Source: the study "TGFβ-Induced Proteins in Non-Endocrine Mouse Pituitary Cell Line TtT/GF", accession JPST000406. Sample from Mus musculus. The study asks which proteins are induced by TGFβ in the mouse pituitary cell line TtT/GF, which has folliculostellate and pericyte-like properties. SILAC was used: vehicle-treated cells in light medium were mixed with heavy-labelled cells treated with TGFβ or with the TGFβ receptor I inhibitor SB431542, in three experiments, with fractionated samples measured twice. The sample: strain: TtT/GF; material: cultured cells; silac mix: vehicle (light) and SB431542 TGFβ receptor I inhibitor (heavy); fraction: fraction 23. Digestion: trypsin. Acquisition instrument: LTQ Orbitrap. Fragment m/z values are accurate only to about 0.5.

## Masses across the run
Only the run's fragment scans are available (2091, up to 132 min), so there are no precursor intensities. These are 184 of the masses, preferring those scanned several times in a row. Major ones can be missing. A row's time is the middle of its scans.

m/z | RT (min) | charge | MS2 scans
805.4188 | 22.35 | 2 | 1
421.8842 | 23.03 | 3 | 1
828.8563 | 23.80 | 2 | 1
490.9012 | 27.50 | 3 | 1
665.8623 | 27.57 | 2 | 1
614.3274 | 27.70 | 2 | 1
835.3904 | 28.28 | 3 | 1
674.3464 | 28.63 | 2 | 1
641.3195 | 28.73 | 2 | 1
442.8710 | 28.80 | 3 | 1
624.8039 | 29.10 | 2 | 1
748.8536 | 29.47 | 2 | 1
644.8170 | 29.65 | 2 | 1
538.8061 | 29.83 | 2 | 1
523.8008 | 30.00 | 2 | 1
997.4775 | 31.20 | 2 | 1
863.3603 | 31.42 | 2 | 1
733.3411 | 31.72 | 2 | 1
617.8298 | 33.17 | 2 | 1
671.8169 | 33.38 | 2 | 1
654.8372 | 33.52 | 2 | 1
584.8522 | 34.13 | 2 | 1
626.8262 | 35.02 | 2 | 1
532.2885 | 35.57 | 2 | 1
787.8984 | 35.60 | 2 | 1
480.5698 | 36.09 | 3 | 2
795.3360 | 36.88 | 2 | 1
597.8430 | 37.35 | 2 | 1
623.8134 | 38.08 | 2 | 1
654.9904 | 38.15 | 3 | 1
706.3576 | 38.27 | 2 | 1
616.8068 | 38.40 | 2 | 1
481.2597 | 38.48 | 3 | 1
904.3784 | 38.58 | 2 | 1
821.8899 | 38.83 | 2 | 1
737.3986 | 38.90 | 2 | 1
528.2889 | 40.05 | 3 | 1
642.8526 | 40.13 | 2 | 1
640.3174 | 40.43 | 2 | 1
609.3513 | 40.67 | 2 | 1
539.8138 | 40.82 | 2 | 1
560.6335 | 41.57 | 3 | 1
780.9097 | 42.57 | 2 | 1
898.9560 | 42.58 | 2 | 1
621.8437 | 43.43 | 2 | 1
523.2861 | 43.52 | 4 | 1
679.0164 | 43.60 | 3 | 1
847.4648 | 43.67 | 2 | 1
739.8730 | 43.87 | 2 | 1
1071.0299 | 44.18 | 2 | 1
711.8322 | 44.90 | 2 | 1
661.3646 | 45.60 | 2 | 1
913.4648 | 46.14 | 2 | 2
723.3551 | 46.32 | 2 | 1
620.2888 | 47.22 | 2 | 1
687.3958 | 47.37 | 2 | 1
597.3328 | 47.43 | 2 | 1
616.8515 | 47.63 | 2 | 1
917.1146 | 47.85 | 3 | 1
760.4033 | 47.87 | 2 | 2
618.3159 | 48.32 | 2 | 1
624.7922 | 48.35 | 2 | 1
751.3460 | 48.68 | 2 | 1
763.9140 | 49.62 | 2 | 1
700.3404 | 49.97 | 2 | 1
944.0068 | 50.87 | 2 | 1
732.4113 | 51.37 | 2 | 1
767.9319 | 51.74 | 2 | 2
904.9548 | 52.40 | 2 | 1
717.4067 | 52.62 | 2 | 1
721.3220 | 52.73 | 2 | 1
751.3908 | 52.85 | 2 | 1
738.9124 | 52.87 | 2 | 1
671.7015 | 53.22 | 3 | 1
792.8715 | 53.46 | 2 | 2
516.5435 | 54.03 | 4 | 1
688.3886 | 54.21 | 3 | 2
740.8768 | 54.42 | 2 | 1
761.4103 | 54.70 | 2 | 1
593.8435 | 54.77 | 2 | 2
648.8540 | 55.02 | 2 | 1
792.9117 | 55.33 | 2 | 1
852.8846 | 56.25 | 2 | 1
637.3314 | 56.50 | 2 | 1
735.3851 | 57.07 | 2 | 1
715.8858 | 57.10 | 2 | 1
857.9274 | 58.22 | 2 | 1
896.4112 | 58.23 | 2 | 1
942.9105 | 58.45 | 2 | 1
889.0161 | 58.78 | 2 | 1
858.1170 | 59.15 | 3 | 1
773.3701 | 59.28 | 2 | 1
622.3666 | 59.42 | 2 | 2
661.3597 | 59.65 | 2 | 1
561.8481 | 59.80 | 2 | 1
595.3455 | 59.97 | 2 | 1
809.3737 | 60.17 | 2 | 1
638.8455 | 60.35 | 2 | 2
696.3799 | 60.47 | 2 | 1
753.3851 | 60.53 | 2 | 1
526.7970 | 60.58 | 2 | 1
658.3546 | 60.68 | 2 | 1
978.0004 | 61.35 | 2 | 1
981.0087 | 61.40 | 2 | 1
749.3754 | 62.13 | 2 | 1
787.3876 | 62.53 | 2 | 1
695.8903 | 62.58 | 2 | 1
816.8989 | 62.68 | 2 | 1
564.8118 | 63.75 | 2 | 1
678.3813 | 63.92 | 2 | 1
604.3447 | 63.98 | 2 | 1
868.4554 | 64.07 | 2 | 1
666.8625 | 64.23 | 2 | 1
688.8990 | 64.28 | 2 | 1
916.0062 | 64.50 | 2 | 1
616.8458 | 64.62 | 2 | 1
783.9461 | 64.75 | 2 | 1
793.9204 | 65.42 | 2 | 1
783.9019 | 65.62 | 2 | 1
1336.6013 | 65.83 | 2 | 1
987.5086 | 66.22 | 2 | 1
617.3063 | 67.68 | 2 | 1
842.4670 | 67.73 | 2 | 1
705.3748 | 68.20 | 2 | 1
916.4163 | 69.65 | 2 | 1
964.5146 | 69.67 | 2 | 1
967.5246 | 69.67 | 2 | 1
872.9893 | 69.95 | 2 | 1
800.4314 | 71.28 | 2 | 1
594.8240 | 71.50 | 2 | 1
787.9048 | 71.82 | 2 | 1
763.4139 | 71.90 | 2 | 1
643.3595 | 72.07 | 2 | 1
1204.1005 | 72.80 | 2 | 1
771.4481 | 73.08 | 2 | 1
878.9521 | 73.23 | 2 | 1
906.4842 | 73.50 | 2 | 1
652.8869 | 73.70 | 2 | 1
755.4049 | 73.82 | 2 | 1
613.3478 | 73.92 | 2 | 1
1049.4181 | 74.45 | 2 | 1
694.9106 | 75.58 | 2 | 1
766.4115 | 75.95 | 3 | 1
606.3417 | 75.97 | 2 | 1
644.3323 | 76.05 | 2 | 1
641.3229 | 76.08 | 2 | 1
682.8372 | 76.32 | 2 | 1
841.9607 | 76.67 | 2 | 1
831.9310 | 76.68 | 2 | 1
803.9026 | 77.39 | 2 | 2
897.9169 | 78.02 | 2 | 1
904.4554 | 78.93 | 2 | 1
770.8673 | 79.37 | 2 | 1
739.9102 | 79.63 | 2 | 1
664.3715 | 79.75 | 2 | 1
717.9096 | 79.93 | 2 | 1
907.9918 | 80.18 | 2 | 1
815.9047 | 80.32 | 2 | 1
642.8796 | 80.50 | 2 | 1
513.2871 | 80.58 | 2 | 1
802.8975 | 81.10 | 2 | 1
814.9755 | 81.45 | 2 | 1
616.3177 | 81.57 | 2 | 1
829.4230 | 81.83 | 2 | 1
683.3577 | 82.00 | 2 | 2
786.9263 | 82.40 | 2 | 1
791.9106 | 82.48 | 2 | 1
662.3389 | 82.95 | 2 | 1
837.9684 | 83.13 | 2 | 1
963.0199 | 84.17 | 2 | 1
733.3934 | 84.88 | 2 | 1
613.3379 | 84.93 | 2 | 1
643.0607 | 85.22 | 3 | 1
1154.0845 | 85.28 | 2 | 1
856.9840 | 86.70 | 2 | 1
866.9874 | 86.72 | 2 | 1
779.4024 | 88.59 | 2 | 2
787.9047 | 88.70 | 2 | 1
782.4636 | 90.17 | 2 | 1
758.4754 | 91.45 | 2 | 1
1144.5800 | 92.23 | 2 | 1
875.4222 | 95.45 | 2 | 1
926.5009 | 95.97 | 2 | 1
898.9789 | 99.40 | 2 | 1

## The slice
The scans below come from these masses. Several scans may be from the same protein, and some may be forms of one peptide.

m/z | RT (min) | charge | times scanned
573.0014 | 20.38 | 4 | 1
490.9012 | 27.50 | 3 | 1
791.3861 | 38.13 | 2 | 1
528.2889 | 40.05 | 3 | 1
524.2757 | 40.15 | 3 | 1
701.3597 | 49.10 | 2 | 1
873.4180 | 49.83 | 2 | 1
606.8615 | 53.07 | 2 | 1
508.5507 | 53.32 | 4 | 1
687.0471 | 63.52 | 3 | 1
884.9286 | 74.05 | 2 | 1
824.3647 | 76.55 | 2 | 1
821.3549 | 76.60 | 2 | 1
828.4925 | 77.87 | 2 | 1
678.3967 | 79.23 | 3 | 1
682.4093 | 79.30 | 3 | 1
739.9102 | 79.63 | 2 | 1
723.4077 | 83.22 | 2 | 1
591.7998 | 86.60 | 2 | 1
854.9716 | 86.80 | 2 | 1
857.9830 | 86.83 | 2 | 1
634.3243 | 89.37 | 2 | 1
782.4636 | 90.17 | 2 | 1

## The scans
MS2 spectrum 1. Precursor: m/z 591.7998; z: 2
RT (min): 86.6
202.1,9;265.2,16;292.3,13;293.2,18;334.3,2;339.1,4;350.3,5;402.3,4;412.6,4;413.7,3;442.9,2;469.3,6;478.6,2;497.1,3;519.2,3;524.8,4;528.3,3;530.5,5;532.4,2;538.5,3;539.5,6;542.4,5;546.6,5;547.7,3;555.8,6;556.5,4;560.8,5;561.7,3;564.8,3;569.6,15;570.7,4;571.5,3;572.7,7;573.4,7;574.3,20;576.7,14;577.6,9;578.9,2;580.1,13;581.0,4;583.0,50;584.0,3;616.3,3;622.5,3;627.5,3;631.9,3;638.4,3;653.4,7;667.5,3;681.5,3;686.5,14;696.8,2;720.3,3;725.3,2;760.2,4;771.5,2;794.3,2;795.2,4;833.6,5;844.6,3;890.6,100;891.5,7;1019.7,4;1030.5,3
Likeliest peptide: YEGFFSLWK[Label:13C(6)] [near certain]
Peaks accounted for:
265.2  a2
293.2  b2
350.3  b3
469.3  a4
539.5  y4
583.0  prec-18^2+
686.5  y5
833.6  y6
844.6  b7
890.6  y7
891.5  y7 isotope
1019.7  y8
1030.5  b8

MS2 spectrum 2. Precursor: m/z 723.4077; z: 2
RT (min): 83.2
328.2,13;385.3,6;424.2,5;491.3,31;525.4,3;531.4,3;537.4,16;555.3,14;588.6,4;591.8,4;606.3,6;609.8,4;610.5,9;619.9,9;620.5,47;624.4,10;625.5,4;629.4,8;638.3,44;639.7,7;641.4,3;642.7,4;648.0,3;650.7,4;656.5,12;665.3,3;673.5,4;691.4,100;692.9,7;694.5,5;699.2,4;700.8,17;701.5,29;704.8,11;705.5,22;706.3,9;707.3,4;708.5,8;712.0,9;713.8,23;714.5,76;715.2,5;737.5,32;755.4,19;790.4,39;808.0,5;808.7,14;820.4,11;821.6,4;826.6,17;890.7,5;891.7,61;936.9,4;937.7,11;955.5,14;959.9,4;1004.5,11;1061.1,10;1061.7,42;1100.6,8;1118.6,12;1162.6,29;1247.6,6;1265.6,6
Likeliest peptide: VALTGLTVAEYFR[Label:13C(6)] [near certain]
Peaks accounted for:
328.2  y2
385.3  b4
424.2  b5-18
491.3  y3
531.4  y9^2+
537.4  b6-18
555.3  b6
620.5  y4
629.4  y11-18^2+
638.3  y11^2+ or b7-18
656.5  b7
673.5  y5-18
691.4  y5
714.5  prec-18^2+
737.5  b8-18
755.4  b8
790.4  y6
808.7  b9-18
826.6  b9
891.7  y7
955.5  b10
1004.5  y8
1061.7  y9
1100.6  b11-18
1118.6  b11
1162.6  y10
1247.6  b12-18
1265.6  b12

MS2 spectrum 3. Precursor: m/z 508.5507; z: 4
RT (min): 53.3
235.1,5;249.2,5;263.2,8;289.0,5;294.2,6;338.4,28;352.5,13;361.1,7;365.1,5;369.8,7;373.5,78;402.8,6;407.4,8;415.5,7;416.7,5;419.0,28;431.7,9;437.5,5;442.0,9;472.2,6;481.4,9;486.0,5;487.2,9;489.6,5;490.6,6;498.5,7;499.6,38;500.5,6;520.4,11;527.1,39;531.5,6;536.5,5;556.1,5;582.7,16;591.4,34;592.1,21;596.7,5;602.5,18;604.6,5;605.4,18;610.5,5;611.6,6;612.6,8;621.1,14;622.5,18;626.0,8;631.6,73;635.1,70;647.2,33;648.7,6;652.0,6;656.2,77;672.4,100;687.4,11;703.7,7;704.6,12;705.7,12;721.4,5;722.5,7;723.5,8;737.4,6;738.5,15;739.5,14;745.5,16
Likeliest peptide: QVK[Label:13C(6)]PYVEEGLHPQIIIR[Label:13C(6)] [near certain]
Peaks accounted for:
294.2  y2
373.5  y6^2+
407.4  y3
442.0  y7^2+
481.4  b8-18^2+
498.5  y8^2+
520.4  y4
527.1  y9^2+
591.4  y10^2+
605.4  b5-17
622.5  b5
635.1  y16^3+ or b11-18^2+
656.2  y11^2+
705.7  y12^2+
721.4  b6
745.5  y6

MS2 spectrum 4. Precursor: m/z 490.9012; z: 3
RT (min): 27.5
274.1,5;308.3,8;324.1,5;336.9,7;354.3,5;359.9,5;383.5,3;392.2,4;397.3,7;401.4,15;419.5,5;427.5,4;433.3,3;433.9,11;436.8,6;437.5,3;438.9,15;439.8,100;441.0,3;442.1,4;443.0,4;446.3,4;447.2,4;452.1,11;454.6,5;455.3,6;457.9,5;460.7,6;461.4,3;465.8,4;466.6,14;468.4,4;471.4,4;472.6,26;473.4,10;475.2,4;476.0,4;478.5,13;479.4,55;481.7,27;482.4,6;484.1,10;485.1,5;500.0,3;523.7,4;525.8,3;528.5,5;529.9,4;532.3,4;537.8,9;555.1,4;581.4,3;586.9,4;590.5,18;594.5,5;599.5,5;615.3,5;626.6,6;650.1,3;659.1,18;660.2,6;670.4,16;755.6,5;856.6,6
Likeliest peptide: GPHADHGEAAMPFK[Label:13C(6)] [near certain]
Peaks accounted for:
397.3  y3
401.4  b8^2+
439.8  y12^3+
472.6  b10^2+
478.5  b5
528.5  y4
537.8  b11^2+
590.5  y11^2+
599.5  y5
615.3  b6
659.1  y12^2+
670.4  y6
856.6  y8

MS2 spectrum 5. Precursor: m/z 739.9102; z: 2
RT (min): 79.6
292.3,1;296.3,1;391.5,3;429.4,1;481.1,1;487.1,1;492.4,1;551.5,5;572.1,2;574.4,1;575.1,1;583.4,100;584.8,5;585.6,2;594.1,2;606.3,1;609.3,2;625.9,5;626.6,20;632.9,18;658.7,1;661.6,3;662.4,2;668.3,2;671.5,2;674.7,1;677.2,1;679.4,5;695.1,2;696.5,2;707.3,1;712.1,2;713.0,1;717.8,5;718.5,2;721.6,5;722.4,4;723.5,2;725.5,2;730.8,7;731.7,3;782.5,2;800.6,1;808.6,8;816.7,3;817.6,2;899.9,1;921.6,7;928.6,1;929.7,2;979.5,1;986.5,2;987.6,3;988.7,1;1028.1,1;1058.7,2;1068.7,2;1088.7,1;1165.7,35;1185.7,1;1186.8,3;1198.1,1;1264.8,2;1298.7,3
Likeliest peptide: ITVPFLEQC[Carbamidomethyl]PIR[Label:13C(6)] [near certain]
Peaks accounted for:
391.5  y3
551.5  y4
583.4  y9^2+
632.9  y10^2+
661.6  y5-18
679.4  y5
808.6  y6
921.6  y7
1165.7  y9
1264.8  y10
1298.7  b11

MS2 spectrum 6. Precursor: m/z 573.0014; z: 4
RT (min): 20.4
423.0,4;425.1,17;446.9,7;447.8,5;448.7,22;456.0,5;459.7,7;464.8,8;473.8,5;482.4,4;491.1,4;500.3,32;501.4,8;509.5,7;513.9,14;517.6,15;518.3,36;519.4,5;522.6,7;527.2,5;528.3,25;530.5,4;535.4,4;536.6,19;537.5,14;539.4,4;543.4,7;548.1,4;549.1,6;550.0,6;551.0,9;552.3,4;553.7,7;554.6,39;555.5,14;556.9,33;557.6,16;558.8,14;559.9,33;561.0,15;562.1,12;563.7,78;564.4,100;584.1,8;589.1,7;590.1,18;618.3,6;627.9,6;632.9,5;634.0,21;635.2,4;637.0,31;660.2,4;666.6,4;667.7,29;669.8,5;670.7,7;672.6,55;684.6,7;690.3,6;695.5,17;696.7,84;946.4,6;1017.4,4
Likeliest peptide: DSSTMSHTVAC[Carbamidomethyl]GGGGDHSHQVR[Label:13C(6)] [near certain]
Peaks accounted for:
425.1  y12^3+
448.7  y13^3+
528.3  y4-17 or y10^2+
556.9  y11^2+
590.1  y17^3+
634.0  y18^3+
637.0  y12^2+
667.7  y19^3+
672.6  y13^2+
696.7  y20^3+
946.4  b9
1017.4  b10

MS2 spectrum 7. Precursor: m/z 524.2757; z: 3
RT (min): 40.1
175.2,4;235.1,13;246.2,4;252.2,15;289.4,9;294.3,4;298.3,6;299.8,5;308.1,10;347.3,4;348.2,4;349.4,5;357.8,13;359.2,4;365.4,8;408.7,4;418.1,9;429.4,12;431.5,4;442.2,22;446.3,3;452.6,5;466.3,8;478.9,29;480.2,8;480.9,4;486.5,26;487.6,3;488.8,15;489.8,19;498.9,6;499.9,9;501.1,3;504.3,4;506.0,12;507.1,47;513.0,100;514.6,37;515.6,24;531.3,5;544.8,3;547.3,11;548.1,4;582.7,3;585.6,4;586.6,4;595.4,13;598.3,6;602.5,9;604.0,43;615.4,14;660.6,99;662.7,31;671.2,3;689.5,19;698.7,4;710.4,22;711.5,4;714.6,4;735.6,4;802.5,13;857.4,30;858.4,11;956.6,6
Likeliest peptide: NHLLHVFDEYKR [near certain]
Peaks accounted for:
175.2  y1
235.1  b2-17
252.2  b2
298.3  y4^2+
308.1  b5^2+
357.8  b6^2+
365.4  y8^3+ or b3
429.4  y6^2+
431.5  b7^2+
466.3  y3
478.9  y7^2+
486.5  y11^3+
488.8  b8^2+
547.3  y8^2+
595.4  y4
604.0  y9^2+
615.4  b5
660.6  y10^2+
710.4  y5
711.5  y5 isotope
714.6  b6
857.4  y6
858.4  y6 isotope
956.6  y7

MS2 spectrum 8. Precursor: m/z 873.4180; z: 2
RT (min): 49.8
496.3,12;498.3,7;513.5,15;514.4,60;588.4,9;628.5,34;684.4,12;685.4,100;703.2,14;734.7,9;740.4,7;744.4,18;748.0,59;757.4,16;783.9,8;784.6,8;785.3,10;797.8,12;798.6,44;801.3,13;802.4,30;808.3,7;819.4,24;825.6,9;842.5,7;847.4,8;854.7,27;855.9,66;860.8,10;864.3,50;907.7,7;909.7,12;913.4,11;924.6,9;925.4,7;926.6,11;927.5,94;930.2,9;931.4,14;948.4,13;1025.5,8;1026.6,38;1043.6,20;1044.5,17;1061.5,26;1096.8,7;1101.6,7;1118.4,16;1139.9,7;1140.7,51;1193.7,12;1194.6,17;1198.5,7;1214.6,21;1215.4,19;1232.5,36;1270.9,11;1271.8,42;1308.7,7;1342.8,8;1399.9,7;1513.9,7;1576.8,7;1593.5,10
Likeliest peptide: MTNGAMNVEIGNPTYK[Label:13C(6)] [near certain]
Peaks accounted for:
496.3  y4-18
514.4  y4
588.4  b6-18
628.5  y5
685.4  y6
703.2  b7-17
757.4  y14^2+
798.6  y7
802.4  b8-17
808.3  y15^2+
819.4  b8
864.3  prec-18^2+
927.5  y8
931.4  b9-17
948.4  b9
1026.6  y9
1043.6  b10-18
1061.5  b10
1101.6  b11-17
1118.4  b11
1140.7  y10
1214.6  b12-18
1215.4  b12-18 isotope
1232.5  b12
1271.8  y11
1342.8  y12
1399.9  y13
1513.9  y14
1576.8  b15-17

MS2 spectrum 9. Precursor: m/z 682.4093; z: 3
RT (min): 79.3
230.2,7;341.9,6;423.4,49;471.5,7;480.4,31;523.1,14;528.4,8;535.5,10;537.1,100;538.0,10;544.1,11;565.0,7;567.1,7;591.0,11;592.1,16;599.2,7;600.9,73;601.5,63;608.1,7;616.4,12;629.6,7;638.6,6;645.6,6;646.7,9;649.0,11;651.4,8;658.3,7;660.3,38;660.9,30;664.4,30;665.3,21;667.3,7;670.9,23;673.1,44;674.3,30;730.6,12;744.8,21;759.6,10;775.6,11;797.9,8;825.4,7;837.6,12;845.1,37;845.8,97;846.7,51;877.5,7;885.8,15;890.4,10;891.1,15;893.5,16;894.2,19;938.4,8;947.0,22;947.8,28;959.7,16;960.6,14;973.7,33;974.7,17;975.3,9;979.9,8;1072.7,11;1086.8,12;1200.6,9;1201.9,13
Likeliest peptide: LR[Label:13C(6)]PEDITQIQPQQLLLK[Label:13C(6)] [near certain]
Peaks accounted for:
423.4  y7^2+
471.5  b8-18^2+
480.4  b8^2+
537.1  b9^2+
544.1  y9^2+
592.1  b10-18^2+
600.9  b10^2+
608.1  y10^2+
658.3  y11^2+
730.6  b6 or y6-18
845.8  y7
846.7  y7 isotope
885.8  y15^2+
890.4  b15^2+
938.4  b16-18^2+
947.0  b16^2+
959.7  b8
973.7  y8
974.7  y8 isotope
1072.7  b9
1086.8  y9
1200.6  b10

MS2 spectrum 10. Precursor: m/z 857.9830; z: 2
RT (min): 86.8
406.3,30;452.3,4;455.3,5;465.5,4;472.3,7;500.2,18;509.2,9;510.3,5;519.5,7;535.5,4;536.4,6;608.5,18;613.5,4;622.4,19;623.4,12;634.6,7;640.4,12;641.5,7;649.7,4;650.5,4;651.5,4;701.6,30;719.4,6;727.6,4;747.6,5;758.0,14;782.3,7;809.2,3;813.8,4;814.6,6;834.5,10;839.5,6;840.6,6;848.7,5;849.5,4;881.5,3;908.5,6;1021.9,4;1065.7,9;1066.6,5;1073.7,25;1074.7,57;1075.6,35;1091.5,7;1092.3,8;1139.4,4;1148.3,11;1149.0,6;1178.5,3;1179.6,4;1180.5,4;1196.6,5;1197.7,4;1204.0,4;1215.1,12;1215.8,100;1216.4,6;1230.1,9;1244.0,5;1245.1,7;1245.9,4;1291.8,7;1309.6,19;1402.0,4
Likeliest peptide: TVLWPNGLSLDIPAGR[Label:13C(6)] [near certain]
Peaks accounted for:
406.3  y4
472.3  a4
500.2  b4
519.5  y5
608.5  y12^2+
701.6  y13^2+
747.6  y7
758.0  y14^2+
834.5  y8
881.5  b8
1178.5  b11-18
1179.6  b11-17
1180.5  b11-17 isotope
1196.6  b11
1215.8  y12
1291.8  b12-18
1309.6  b12

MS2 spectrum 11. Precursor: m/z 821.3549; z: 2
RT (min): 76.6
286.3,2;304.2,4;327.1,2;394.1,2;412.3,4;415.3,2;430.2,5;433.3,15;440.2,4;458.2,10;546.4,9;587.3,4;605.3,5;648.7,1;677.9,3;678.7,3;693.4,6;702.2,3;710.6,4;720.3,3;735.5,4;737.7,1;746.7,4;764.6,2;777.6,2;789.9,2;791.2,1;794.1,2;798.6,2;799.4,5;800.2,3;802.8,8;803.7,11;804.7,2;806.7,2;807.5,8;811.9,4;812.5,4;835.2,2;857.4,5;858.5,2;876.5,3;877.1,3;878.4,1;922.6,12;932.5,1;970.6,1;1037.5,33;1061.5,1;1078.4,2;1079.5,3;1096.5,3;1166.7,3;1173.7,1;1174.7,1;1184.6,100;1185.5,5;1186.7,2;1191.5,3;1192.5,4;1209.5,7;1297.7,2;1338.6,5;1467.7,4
Likeliest peptide: GDDGIFDDNFIEER [near certain]
Peaks accounted for:
304.2  y2
327.1  b4-18
415.3  y3-18
430.2  a5
433.3  y3
440.2  b5-18
458.2  b5
546.4  y4
587.3  b6-18
605.3  b6
677.9  y11^2+
693.4  y5
702.2  b7-18
720.3  b7
735.5  y12^2+
807.5  y6
812.5  prec-18^2+
922.6  y7
1037.5  y8
1078.4  b10-18
1079.5  b10-17
1096.5  b10
1166.7  y9-18
1184.6  y9
1185.5  y9 isotope
1191.5  b11-18
1192.5  b11-17
1209.5  b11
1338.6  b12
1467.7  b13

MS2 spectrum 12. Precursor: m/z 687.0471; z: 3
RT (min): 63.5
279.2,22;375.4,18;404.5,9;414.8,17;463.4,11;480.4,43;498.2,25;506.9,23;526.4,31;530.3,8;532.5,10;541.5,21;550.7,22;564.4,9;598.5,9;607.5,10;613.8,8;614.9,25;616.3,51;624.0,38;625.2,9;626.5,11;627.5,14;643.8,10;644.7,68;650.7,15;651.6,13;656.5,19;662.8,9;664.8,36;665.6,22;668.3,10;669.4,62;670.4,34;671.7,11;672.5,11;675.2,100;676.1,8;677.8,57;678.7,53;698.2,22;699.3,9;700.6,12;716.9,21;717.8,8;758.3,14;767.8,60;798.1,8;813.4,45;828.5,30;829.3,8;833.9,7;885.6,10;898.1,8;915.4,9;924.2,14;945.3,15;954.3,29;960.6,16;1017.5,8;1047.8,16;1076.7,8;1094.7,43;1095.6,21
Likeliest peptide: VIR[Label:13C(6)]PLDQPSSFDATPYIK[Label:13C(6)] [near certain]
Peaks accounted for:
375.4  b3
414.8  b7^2+
463.4  b8^2+
506.9  b9^2+
526.4  y4
550.7  b10^2+
614.9  b11-18^2+
616.3  y11^2+
624.0  b11^2+
627.5  y5
672.5  b12-18^2+ or a6
698.2  y6
699.3  y6 isotope
700.6  b6
716.9  b13^2+
767.8  b14^2+
813.4  y7
828.5  b7
833.9  y15-18^2+
924.2  y16^2+
954.3  b17^2+
960.6  y8

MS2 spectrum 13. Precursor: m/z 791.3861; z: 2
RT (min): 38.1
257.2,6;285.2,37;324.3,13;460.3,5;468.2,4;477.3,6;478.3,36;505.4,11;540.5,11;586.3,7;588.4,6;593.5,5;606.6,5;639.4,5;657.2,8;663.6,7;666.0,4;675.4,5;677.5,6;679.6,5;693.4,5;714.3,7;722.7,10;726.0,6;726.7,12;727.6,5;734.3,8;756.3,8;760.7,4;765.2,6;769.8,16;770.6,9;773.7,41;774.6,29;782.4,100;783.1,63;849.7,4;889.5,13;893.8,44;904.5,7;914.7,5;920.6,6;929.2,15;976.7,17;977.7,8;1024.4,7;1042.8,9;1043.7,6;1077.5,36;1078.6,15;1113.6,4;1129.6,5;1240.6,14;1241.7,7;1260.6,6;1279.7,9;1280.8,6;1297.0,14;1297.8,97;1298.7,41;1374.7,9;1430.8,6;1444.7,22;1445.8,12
Likeliest peptide: HFGYTSYSVSNSVK[Label:13C(6)] [near certain]
Peaks accounted for:
257.2  a2
285.2  b2
324.3  b3-18
477.3  a4
505.4  b4
540.5  y5
588.4  b5-18
639.4  y6
675.4  b6-18
693.4  b6
722.7  y13^2+
726.7  y7
727.6  y7 isotope
782.4  prec-18^2+
889.5  y8
976.7  y9
977.7  y9 isotope
1024.4  b9-18
1042.8  b9
1043.7  b9 isotope
1077.5  y10
1078.6  y10 isotope
1129.6  b10
1240.6  y11
1241.7  y11 isotope
1279.7  y12-18
1297.8  y12
1298.7  y12 isotope
1444.7  y13
1445.8  y13 isotope

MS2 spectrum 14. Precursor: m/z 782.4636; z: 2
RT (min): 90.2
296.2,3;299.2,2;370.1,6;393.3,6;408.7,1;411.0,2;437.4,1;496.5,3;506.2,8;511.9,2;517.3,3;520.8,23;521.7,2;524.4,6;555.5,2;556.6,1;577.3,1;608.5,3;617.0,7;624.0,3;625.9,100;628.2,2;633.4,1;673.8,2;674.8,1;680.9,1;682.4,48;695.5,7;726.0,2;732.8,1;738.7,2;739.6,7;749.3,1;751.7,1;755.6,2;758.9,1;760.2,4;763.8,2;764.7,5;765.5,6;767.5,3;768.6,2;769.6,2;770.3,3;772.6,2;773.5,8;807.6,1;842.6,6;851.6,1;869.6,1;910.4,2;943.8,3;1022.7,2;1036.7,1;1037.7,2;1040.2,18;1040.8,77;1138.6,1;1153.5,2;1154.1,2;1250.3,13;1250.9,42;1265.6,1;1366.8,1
Likeliest peptide: ISLPLPTFSSLNLR[Label:13C(6)] [near certain]
Peaks accounted for:
296.2  b3-18
393.3  b4-18
496.5  a5
506.2  b5-18
520.8  y9^2+
524.4  b5
608.5  y5
617.0  y11-18^2+
625.9  y11^2+
682.4  y12^2+
695.5  y6
726.0  y13^2+
773.5  prec-18^2+
842.6  y7
943.8  y8
1022.7  y9-18
1040.8  y9
1250.9  y11

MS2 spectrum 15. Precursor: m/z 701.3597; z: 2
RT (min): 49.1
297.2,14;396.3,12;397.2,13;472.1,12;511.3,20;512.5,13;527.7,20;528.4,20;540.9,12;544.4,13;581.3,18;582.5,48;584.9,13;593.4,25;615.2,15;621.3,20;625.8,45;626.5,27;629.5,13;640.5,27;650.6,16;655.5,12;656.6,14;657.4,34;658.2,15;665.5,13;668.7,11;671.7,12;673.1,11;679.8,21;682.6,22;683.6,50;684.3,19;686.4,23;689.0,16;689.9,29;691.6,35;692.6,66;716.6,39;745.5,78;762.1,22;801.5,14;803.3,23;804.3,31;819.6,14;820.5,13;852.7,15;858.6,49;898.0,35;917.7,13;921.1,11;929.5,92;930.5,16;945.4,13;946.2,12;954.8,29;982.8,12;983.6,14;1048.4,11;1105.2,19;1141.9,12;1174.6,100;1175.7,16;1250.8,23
Likeliest peptide: VQNMALYADVSGK[Label:13C(6)] [near certain]
Peaks accounted for:
297.2  y3
396.3  y4
511.3  y5
544.4  b5
582.5  y6
657.4  b6
658.2  b6 isotope
692.6  prec-18^2+
745.5  y7
858.6  y8
929.5  y9
930.5  y9 isotope
1174.6  y11
1175.7  y11 isotope

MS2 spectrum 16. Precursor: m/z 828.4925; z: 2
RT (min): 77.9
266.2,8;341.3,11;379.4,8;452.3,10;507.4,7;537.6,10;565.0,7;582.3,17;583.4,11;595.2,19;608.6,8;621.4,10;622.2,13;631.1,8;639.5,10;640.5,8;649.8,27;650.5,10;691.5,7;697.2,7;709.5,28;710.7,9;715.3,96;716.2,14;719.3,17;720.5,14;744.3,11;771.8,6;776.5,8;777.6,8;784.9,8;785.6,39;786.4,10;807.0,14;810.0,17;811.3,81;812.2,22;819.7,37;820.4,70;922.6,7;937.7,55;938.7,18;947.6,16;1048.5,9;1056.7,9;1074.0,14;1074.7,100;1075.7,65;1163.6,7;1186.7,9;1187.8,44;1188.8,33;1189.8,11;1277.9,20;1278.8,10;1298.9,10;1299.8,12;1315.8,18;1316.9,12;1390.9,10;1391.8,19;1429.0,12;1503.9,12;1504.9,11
Likeliest peptide: NILQLHDLTTGALLK[Label:13C(6)] [near certain]
Peaks accounted for:
266.2  y2
341.3  b3
379.4  y3
452.3  b4-17
507.4  y5
582.3  b5
608.6  y6
639.5  b12^2+
709.5  y7
715.3  y13^2+
719.3  b6
771.8  y14^2+
819.7  prec-18^2+
820.4  prec-17^2+
937.7  y9
938.7  y9 isotope
947.6  b8
1048.5  b9
1056.7  y10-18
1074.7  y10
1075.7  y10 isotope
1187.8  y11
1188.8  y11 isotope
1277.9  b12
1278.8  b12 isotope
1315.8  y12
1316.9  y12 isotope
1390.9  b13
1429.0  y13
1503.9  b14
1504.9  b14 isotope

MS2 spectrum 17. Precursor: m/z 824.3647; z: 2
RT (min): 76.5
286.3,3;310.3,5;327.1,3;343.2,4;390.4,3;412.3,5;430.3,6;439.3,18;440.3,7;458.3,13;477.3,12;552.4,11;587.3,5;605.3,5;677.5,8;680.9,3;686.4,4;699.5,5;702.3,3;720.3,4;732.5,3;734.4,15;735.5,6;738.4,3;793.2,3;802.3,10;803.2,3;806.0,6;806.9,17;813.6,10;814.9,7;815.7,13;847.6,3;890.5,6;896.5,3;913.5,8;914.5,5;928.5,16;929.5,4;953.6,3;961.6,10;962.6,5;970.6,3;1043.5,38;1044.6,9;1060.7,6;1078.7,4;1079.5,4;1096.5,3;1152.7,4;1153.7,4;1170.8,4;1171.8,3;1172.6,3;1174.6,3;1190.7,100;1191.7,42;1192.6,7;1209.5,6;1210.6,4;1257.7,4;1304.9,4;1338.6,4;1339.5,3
Relative to scan 11, this peptide measures about 6.02 Da heavier. Shared peaks include scan 11's b5, b6, b7, b10, b11 and b12. Moved by the same mass: scan 11's y2 to 310.3, y3 to 439.3, y4 to 552.4, y5 to 699.5, y6 to 813.6.
Likeliest peptide: GDDGIFDDNFIEER[Label:13C(6)] [near certain]
Peaks accounted for:
310.3  y2
327.1  b4-18
430.3  a5
439.3  y3
458.3  b5
552.4  y4
587.3  b6-18
605.3  b6
680.9  y11^2+
699.5  y5
702.3  b7-18
720.3  b7
738.4  y12^2+
813.6  y6
815.7  prec-18^2+
928.5  y7
929.5  y7 isotope
1043.5  y8
1044.6  y8 isotope
1079.5  b10-17
1096.5  b10
1172.6  y9-18
1190.7  y9
1191.7  y9 isotope
1209.5  b11
1210.6  b11 isotope
1338.6  b12
1339.5  b12 isotope

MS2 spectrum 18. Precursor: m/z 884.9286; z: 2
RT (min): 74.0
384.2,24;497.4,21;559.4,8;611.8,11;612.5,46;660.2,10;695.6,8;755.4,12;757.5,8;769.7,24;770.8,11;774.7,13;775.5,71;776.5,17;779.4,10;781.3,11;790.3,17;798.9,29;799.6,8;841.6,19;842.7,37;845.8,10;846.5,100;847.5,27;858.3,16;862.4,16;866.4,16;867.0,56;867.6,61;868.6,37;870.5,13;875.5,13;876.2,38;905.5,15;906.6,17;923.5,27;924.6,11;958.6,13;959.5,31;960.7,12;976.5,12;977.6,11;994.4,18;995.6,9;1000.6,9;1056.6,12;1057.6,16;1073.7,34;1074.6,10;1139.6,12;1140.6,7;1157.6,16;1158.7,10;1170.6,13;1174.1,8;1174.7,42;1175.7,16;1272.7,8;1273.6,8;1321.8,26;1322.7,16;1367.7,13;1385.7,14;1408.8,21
Likeliest peptide: TASTSFTNIAYDLC[Carbamidomethyl]AK[Label:13C(6)] [near certain]
Peaks accounted for:
384.2  y3
497.4  y4
612.5  y5
757.5  y6-18
775.5  y6
776.5  y6 isotope
798.9  y14^2+
846.5  y7
847.5  y7 isotope
876.2  prec-18^2+
905.5  b9-18
906.6  b9-17
923.5  b9
924.6  b9 isotope
959.5  y8
960.7  y8 isotope
976.5  b10-18
994.4  b10
995.6  b10 isotope
1056.6  y9-17
1073.7  y9
1074.6  y9 isotope
1139.6  b11-18
1157.6  b11
1158.7  b11 isotope
1174.7  y10
1175.7  y10 isotope
1272.7  b12
1321.8  y11
1322.7  y11 isotope
1367.7  b13-18
1385.7  b13
1408.8  y12

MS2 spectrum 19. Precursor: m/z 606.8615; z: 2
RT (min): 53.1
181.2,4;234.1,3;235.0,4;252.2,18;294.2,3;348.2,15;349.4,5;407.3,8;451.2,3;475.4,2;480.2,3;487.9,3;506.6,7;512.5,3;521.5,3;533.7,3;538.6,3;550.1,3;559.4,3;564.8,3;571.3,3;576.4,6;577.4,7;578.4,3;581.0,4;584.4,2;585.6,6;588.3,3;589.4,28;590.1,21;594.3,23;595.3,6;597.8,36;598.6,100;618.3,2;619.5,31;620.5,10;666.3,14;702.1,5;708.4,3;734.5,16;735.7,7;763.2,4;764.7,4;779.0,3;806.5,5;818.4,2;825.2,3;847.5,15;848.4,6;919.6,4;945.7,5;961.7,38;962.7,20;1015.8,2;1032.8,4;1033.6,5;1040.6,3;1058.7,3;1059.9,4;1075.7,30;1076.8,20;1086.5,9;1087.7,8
Likeliest peptide: HNNLDLVIIR[Label:13C(6)] [near certain]
Peaks accounted for:
181.2  y1
234.1  b2-18
252.2  b2
294.2  y2
348.2  b3-18
407.3  y3
506.6  y4
576.4  b5-18
594.3  b5
595.3  b5 isotope
597.8  prec-18^2+
619.5  y5
620.5  y5 isotope
734.5  y6
806.5  b7
847.5  y7
848.4  y7 isotope
919.6  b8
961.7  y8
962.7  y8 isotope
1032.8  b9
1058.7  y9-17
1075.7  y9
1076.8  y9 isotope

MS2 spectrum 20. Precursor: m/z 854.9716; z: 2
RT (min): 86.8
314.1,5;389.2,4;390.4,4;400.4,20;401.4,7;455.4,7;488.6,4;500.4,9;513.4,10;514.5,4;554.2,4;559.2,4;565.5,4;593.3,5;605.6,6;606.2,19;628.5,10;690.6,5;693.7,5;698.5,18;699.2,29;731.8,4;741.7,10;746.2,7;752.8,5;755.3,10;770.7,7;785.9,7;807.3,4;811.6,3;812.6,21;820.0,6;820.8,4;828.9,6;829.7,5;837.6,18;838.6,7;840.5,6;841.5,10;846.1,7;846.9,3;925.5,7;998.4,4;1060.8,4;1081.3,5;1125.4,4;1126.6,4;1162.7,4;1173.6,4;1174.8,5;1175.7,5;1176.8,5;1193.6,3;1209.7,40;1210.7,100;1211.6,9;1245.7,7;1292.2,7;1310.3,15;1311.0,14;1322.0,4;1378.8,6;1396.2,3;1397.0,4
Relative to scan 10, this peptide measures about 6.02 Da lighter. The peaks in common include scan 10's b4. Shifted by that mass, divided by the ion's charge: that scan's y4 to 400.4, y5 to 513.4, y7 to 741.7, y12 to 1209.7, y12^2+ to 605.6.
Likeliest peptide: TVLWPNGLSLDIPAGR [near certain]
Peaks accounted for:
400.4  y4
401.4  y4 isotope
500.4  b4
513.4  y5
514.5  y5 isotope
605.6  y12^2+
628.5  y6
698.5  y13^2+
741.7  y7
755.3  y14^2+
811.6  y8-17
846.1  prec-18^2+
1209.7  y12

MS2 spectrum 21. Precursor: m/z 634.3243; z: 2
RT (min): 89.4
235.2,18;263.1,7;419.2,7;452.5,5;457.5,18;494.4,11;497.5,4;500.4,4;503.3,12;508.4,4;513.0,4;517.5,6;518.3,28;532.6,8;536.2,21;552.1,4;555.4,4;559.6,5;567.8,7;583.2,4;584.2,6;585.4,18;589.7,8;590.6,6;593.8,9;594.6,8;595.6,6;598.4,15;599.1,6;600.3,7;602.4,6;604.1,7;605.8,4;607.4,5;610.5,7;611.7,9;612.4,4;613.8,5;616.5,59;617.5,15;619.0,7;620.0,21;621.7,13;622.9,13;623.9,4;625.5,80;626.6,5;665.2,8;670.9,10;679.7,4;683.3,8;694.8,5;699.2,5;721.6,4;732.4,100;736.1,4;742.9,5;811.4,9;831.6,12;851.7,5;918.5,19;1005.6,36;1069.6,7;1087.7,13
Likeliest peptide: DFSSVFQYLR[Label:13C(6)] [near certain]
Peaks accounted for:
235.2  a2
263.1  b2
419.2  b4-18
457.5  y3
494.4  y8-18^2+
503.3  y8^2+
518.3  b5-18
536.2  b5
585.4  y4
625.5  prec-18^2+
665.2  b6-18
683.3  b6
732.4  y5
811.4  b7
831.6  y6
918.5  y7
1005.6  y8
1069.6  b9-18
1087.7  b9

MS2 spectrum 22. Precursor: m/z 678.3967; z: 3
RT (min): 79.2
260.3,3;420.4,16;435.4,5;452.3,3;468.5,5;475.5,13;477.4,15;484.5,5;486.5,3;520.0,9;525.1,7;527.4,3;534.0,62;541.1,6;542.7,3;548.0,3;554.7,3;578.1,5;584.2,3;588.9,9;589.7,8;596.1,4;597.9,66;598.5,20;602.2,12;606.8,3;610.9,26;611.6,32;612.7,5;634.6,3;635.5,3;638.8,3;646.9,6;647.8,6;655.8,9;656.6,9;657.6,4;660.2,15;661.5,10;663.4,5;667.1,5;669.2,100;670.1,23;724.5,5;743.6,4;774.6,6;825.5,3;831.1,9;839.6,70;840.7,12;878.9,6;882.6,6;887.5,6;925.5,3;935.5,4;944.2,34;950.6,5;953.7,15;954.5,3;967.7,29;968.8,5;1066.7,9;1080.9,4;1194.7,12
Likeliest peptide: LRPEDITQIQPQQLLLK [near certain]
Peaks accounted for:
260.3  y2
420.4  y7^2+
477.4  b8^2+
484.5  y8^2+
486.5  y4
534.0  b9^2+
541.1  y9^2+
588.9  b10-18^2+
597.9  b10^2+
655.8  y11^2+
724.5  b6
774.6  b13^2+
825.5  b7
831.1  b14^2+
839.6  y7
840.7  y7 isotope
882.6  y15^2+
887.5  b15^2+
944.2  b16^2+
953.7  b8
954.5  b8 isotope
967.7  y8
968.8  y8 isotope
1066.7  b9
1080.9  y9
1194.7  b10

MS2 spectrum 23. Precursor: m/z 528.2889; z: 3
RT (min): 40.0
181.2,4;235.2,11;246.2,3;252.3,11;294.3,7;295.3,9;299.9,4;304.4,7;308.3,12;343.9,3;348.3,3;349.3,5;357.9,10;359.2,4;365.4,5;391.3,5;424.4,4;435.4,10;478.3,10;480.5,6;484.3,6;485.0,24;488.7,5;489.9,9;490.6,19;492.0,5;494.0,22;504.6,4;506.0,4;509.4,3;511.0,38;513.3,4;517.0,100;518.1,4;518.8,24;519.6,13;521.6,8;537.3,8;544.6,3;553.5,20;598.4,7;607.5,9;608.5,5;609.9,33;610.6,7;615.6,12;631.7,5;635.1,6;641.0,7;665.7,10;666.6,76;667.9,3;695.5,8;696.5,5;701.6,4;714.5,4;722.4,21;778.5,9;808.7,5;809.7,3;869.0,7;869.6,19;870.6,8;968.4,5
Relative to scan 7, the neutral mass is about 12.04 Da heavier. Shared peaks include scan 7's b2, b5, b5^2+, b6 and b6^2+. Shifted by that mass, divided by the ion's charge: scan 7's y4 to 607.5, y5 to 722.4, y6 to 869.6, y6^2+ to 435.4, y7^2+ to 485.0.
Likeliest peptide: NHLLHVFDEYK[Label:13C(6)]R[Label:13C(6)] [near certain]
Peaks accounted for:
181.2  y1
235.2  b2-17
252.3  b2
308.3  b5^2+
357.9  b6^2+
365.4  b3
435.4  y6^2+
478.3  y3 or b4
485.0  y7^2+
490.6  y11^3+
553.5  b9^2+ or y8^2+
607.5  y4
609.9  y9^2+
615.6  b5
635.1  b10^2+
666.6  y10^2+
714.5  b6
722.4  y5
869.6  y6
870.6  y6 isotope

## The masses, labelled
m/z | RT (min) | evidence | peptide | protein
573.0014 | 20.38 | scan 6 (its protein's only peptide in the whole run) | DSSTMSHTVAC[Carbamidomethyl]GGGGDHSHQVR[Label:13C(6)] | Prkci (rests on one peptide)
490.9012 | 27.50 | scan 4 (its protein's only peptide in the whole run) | GPHADHGEAAMPFK[Label:13C(6)] | Eps8 (rests on one peptide)
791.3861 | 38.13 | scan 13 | HFGYTSYSVSNSVK[Label:13C(6)] | Ctsb
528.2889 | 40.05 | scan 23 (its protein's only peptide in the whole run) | NHLLHVFDEYK[Label:13C(6)]R[Label:13C(6)] | Anxa4 (rests on one peptide)
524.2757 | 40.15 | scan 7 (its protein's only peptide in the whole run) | NHLLHVFDEYKR | Anxa4 (rests on one peptide)
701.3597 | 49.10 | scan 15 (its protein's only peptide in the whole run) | VQNMALYADVSGK[Label:13C(6)] | Ssr4 (rests on one peptide)
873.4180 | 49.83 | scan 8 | MTNGAMNVEIGNPTYK[Label:13C(6)] | Lrp1
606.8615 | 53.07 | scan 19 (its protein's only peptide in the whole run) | HNNLDLVIIR[Label:13C(6)] | Idh3b (rests on one peptide)
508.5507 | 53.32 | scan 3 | QVK[Label:13C(6)]PYVEEGLHPQIIIR[Label:13C(6)] | Cct7
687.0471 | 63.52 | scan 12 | VIR[Label:13C(6)]PLDQPSSFDATPYIK[Label:13C(6)] | Cand1
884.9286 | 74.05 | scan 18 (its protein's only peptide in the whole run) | TASTSFTNIAYDLC[Carbamidomethyl]AK[Label:13C(6)] | Hs2st1 (rests on one peptide)
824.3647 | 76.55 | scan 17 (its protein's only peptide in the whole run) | GDDGIFDDNFIEER[Label:13C(6)] | Snx3 (rests on one peptide)
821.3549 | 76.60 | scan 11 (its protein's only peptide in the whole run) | GDDGIFDDNFIEER | Snx3 (rests on one peptide)
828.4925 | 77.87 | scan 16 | NILQLHDLTTGALLK[Label:13C(6)] | Prep
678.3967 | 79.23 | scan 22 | LRPEDITQIQPQQLLLK | Itgb1
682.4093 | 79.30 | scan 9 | LR[Label:13C(6)]PEDITQIQPQQLLLK[Label:13C(6)] | Itgb1
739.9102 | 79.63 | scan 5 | ITVPFLEQC[Carbamidomethyl]PIR[Label:13C(6)] | Prep
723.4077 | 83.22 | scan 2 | VALTGLTVAEYFR[Label:13C(6)] | Atp5f1b
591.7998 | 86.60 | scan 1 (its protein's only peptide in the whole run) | YEGFFSLWK[Label:13C(6)] | Slc25a11 (rests on one peptide)
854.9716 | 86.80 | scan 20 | TVLWPNGLSLDIPAGR | Lrp1
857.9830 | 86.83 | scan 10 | TVLWPNGLSLDIPAGR[Label:13C(6)] | Lrp1
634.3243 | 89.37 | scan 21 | DFSSVFQYLR[Label:13C(6)] | Hibadh
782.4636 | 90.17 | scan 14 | ISLPLPTFSSLNLR[Label:13C(6)] | Vim

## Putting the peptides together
- Scans 5 and 16: 2 peptides of Prolyl endopeptidase (Prep, Q9QUR6). These scans cover residues 49-60 and 359-373 of its 710 residues.
- Scans 8, 10 and 20: 2 peptides of Prolow-density lipoprotein receptor-related protein 1 (Lrp1, Q91ZX7). These scans cover residues 698-713 and 4460-4475 of its 4545 residues.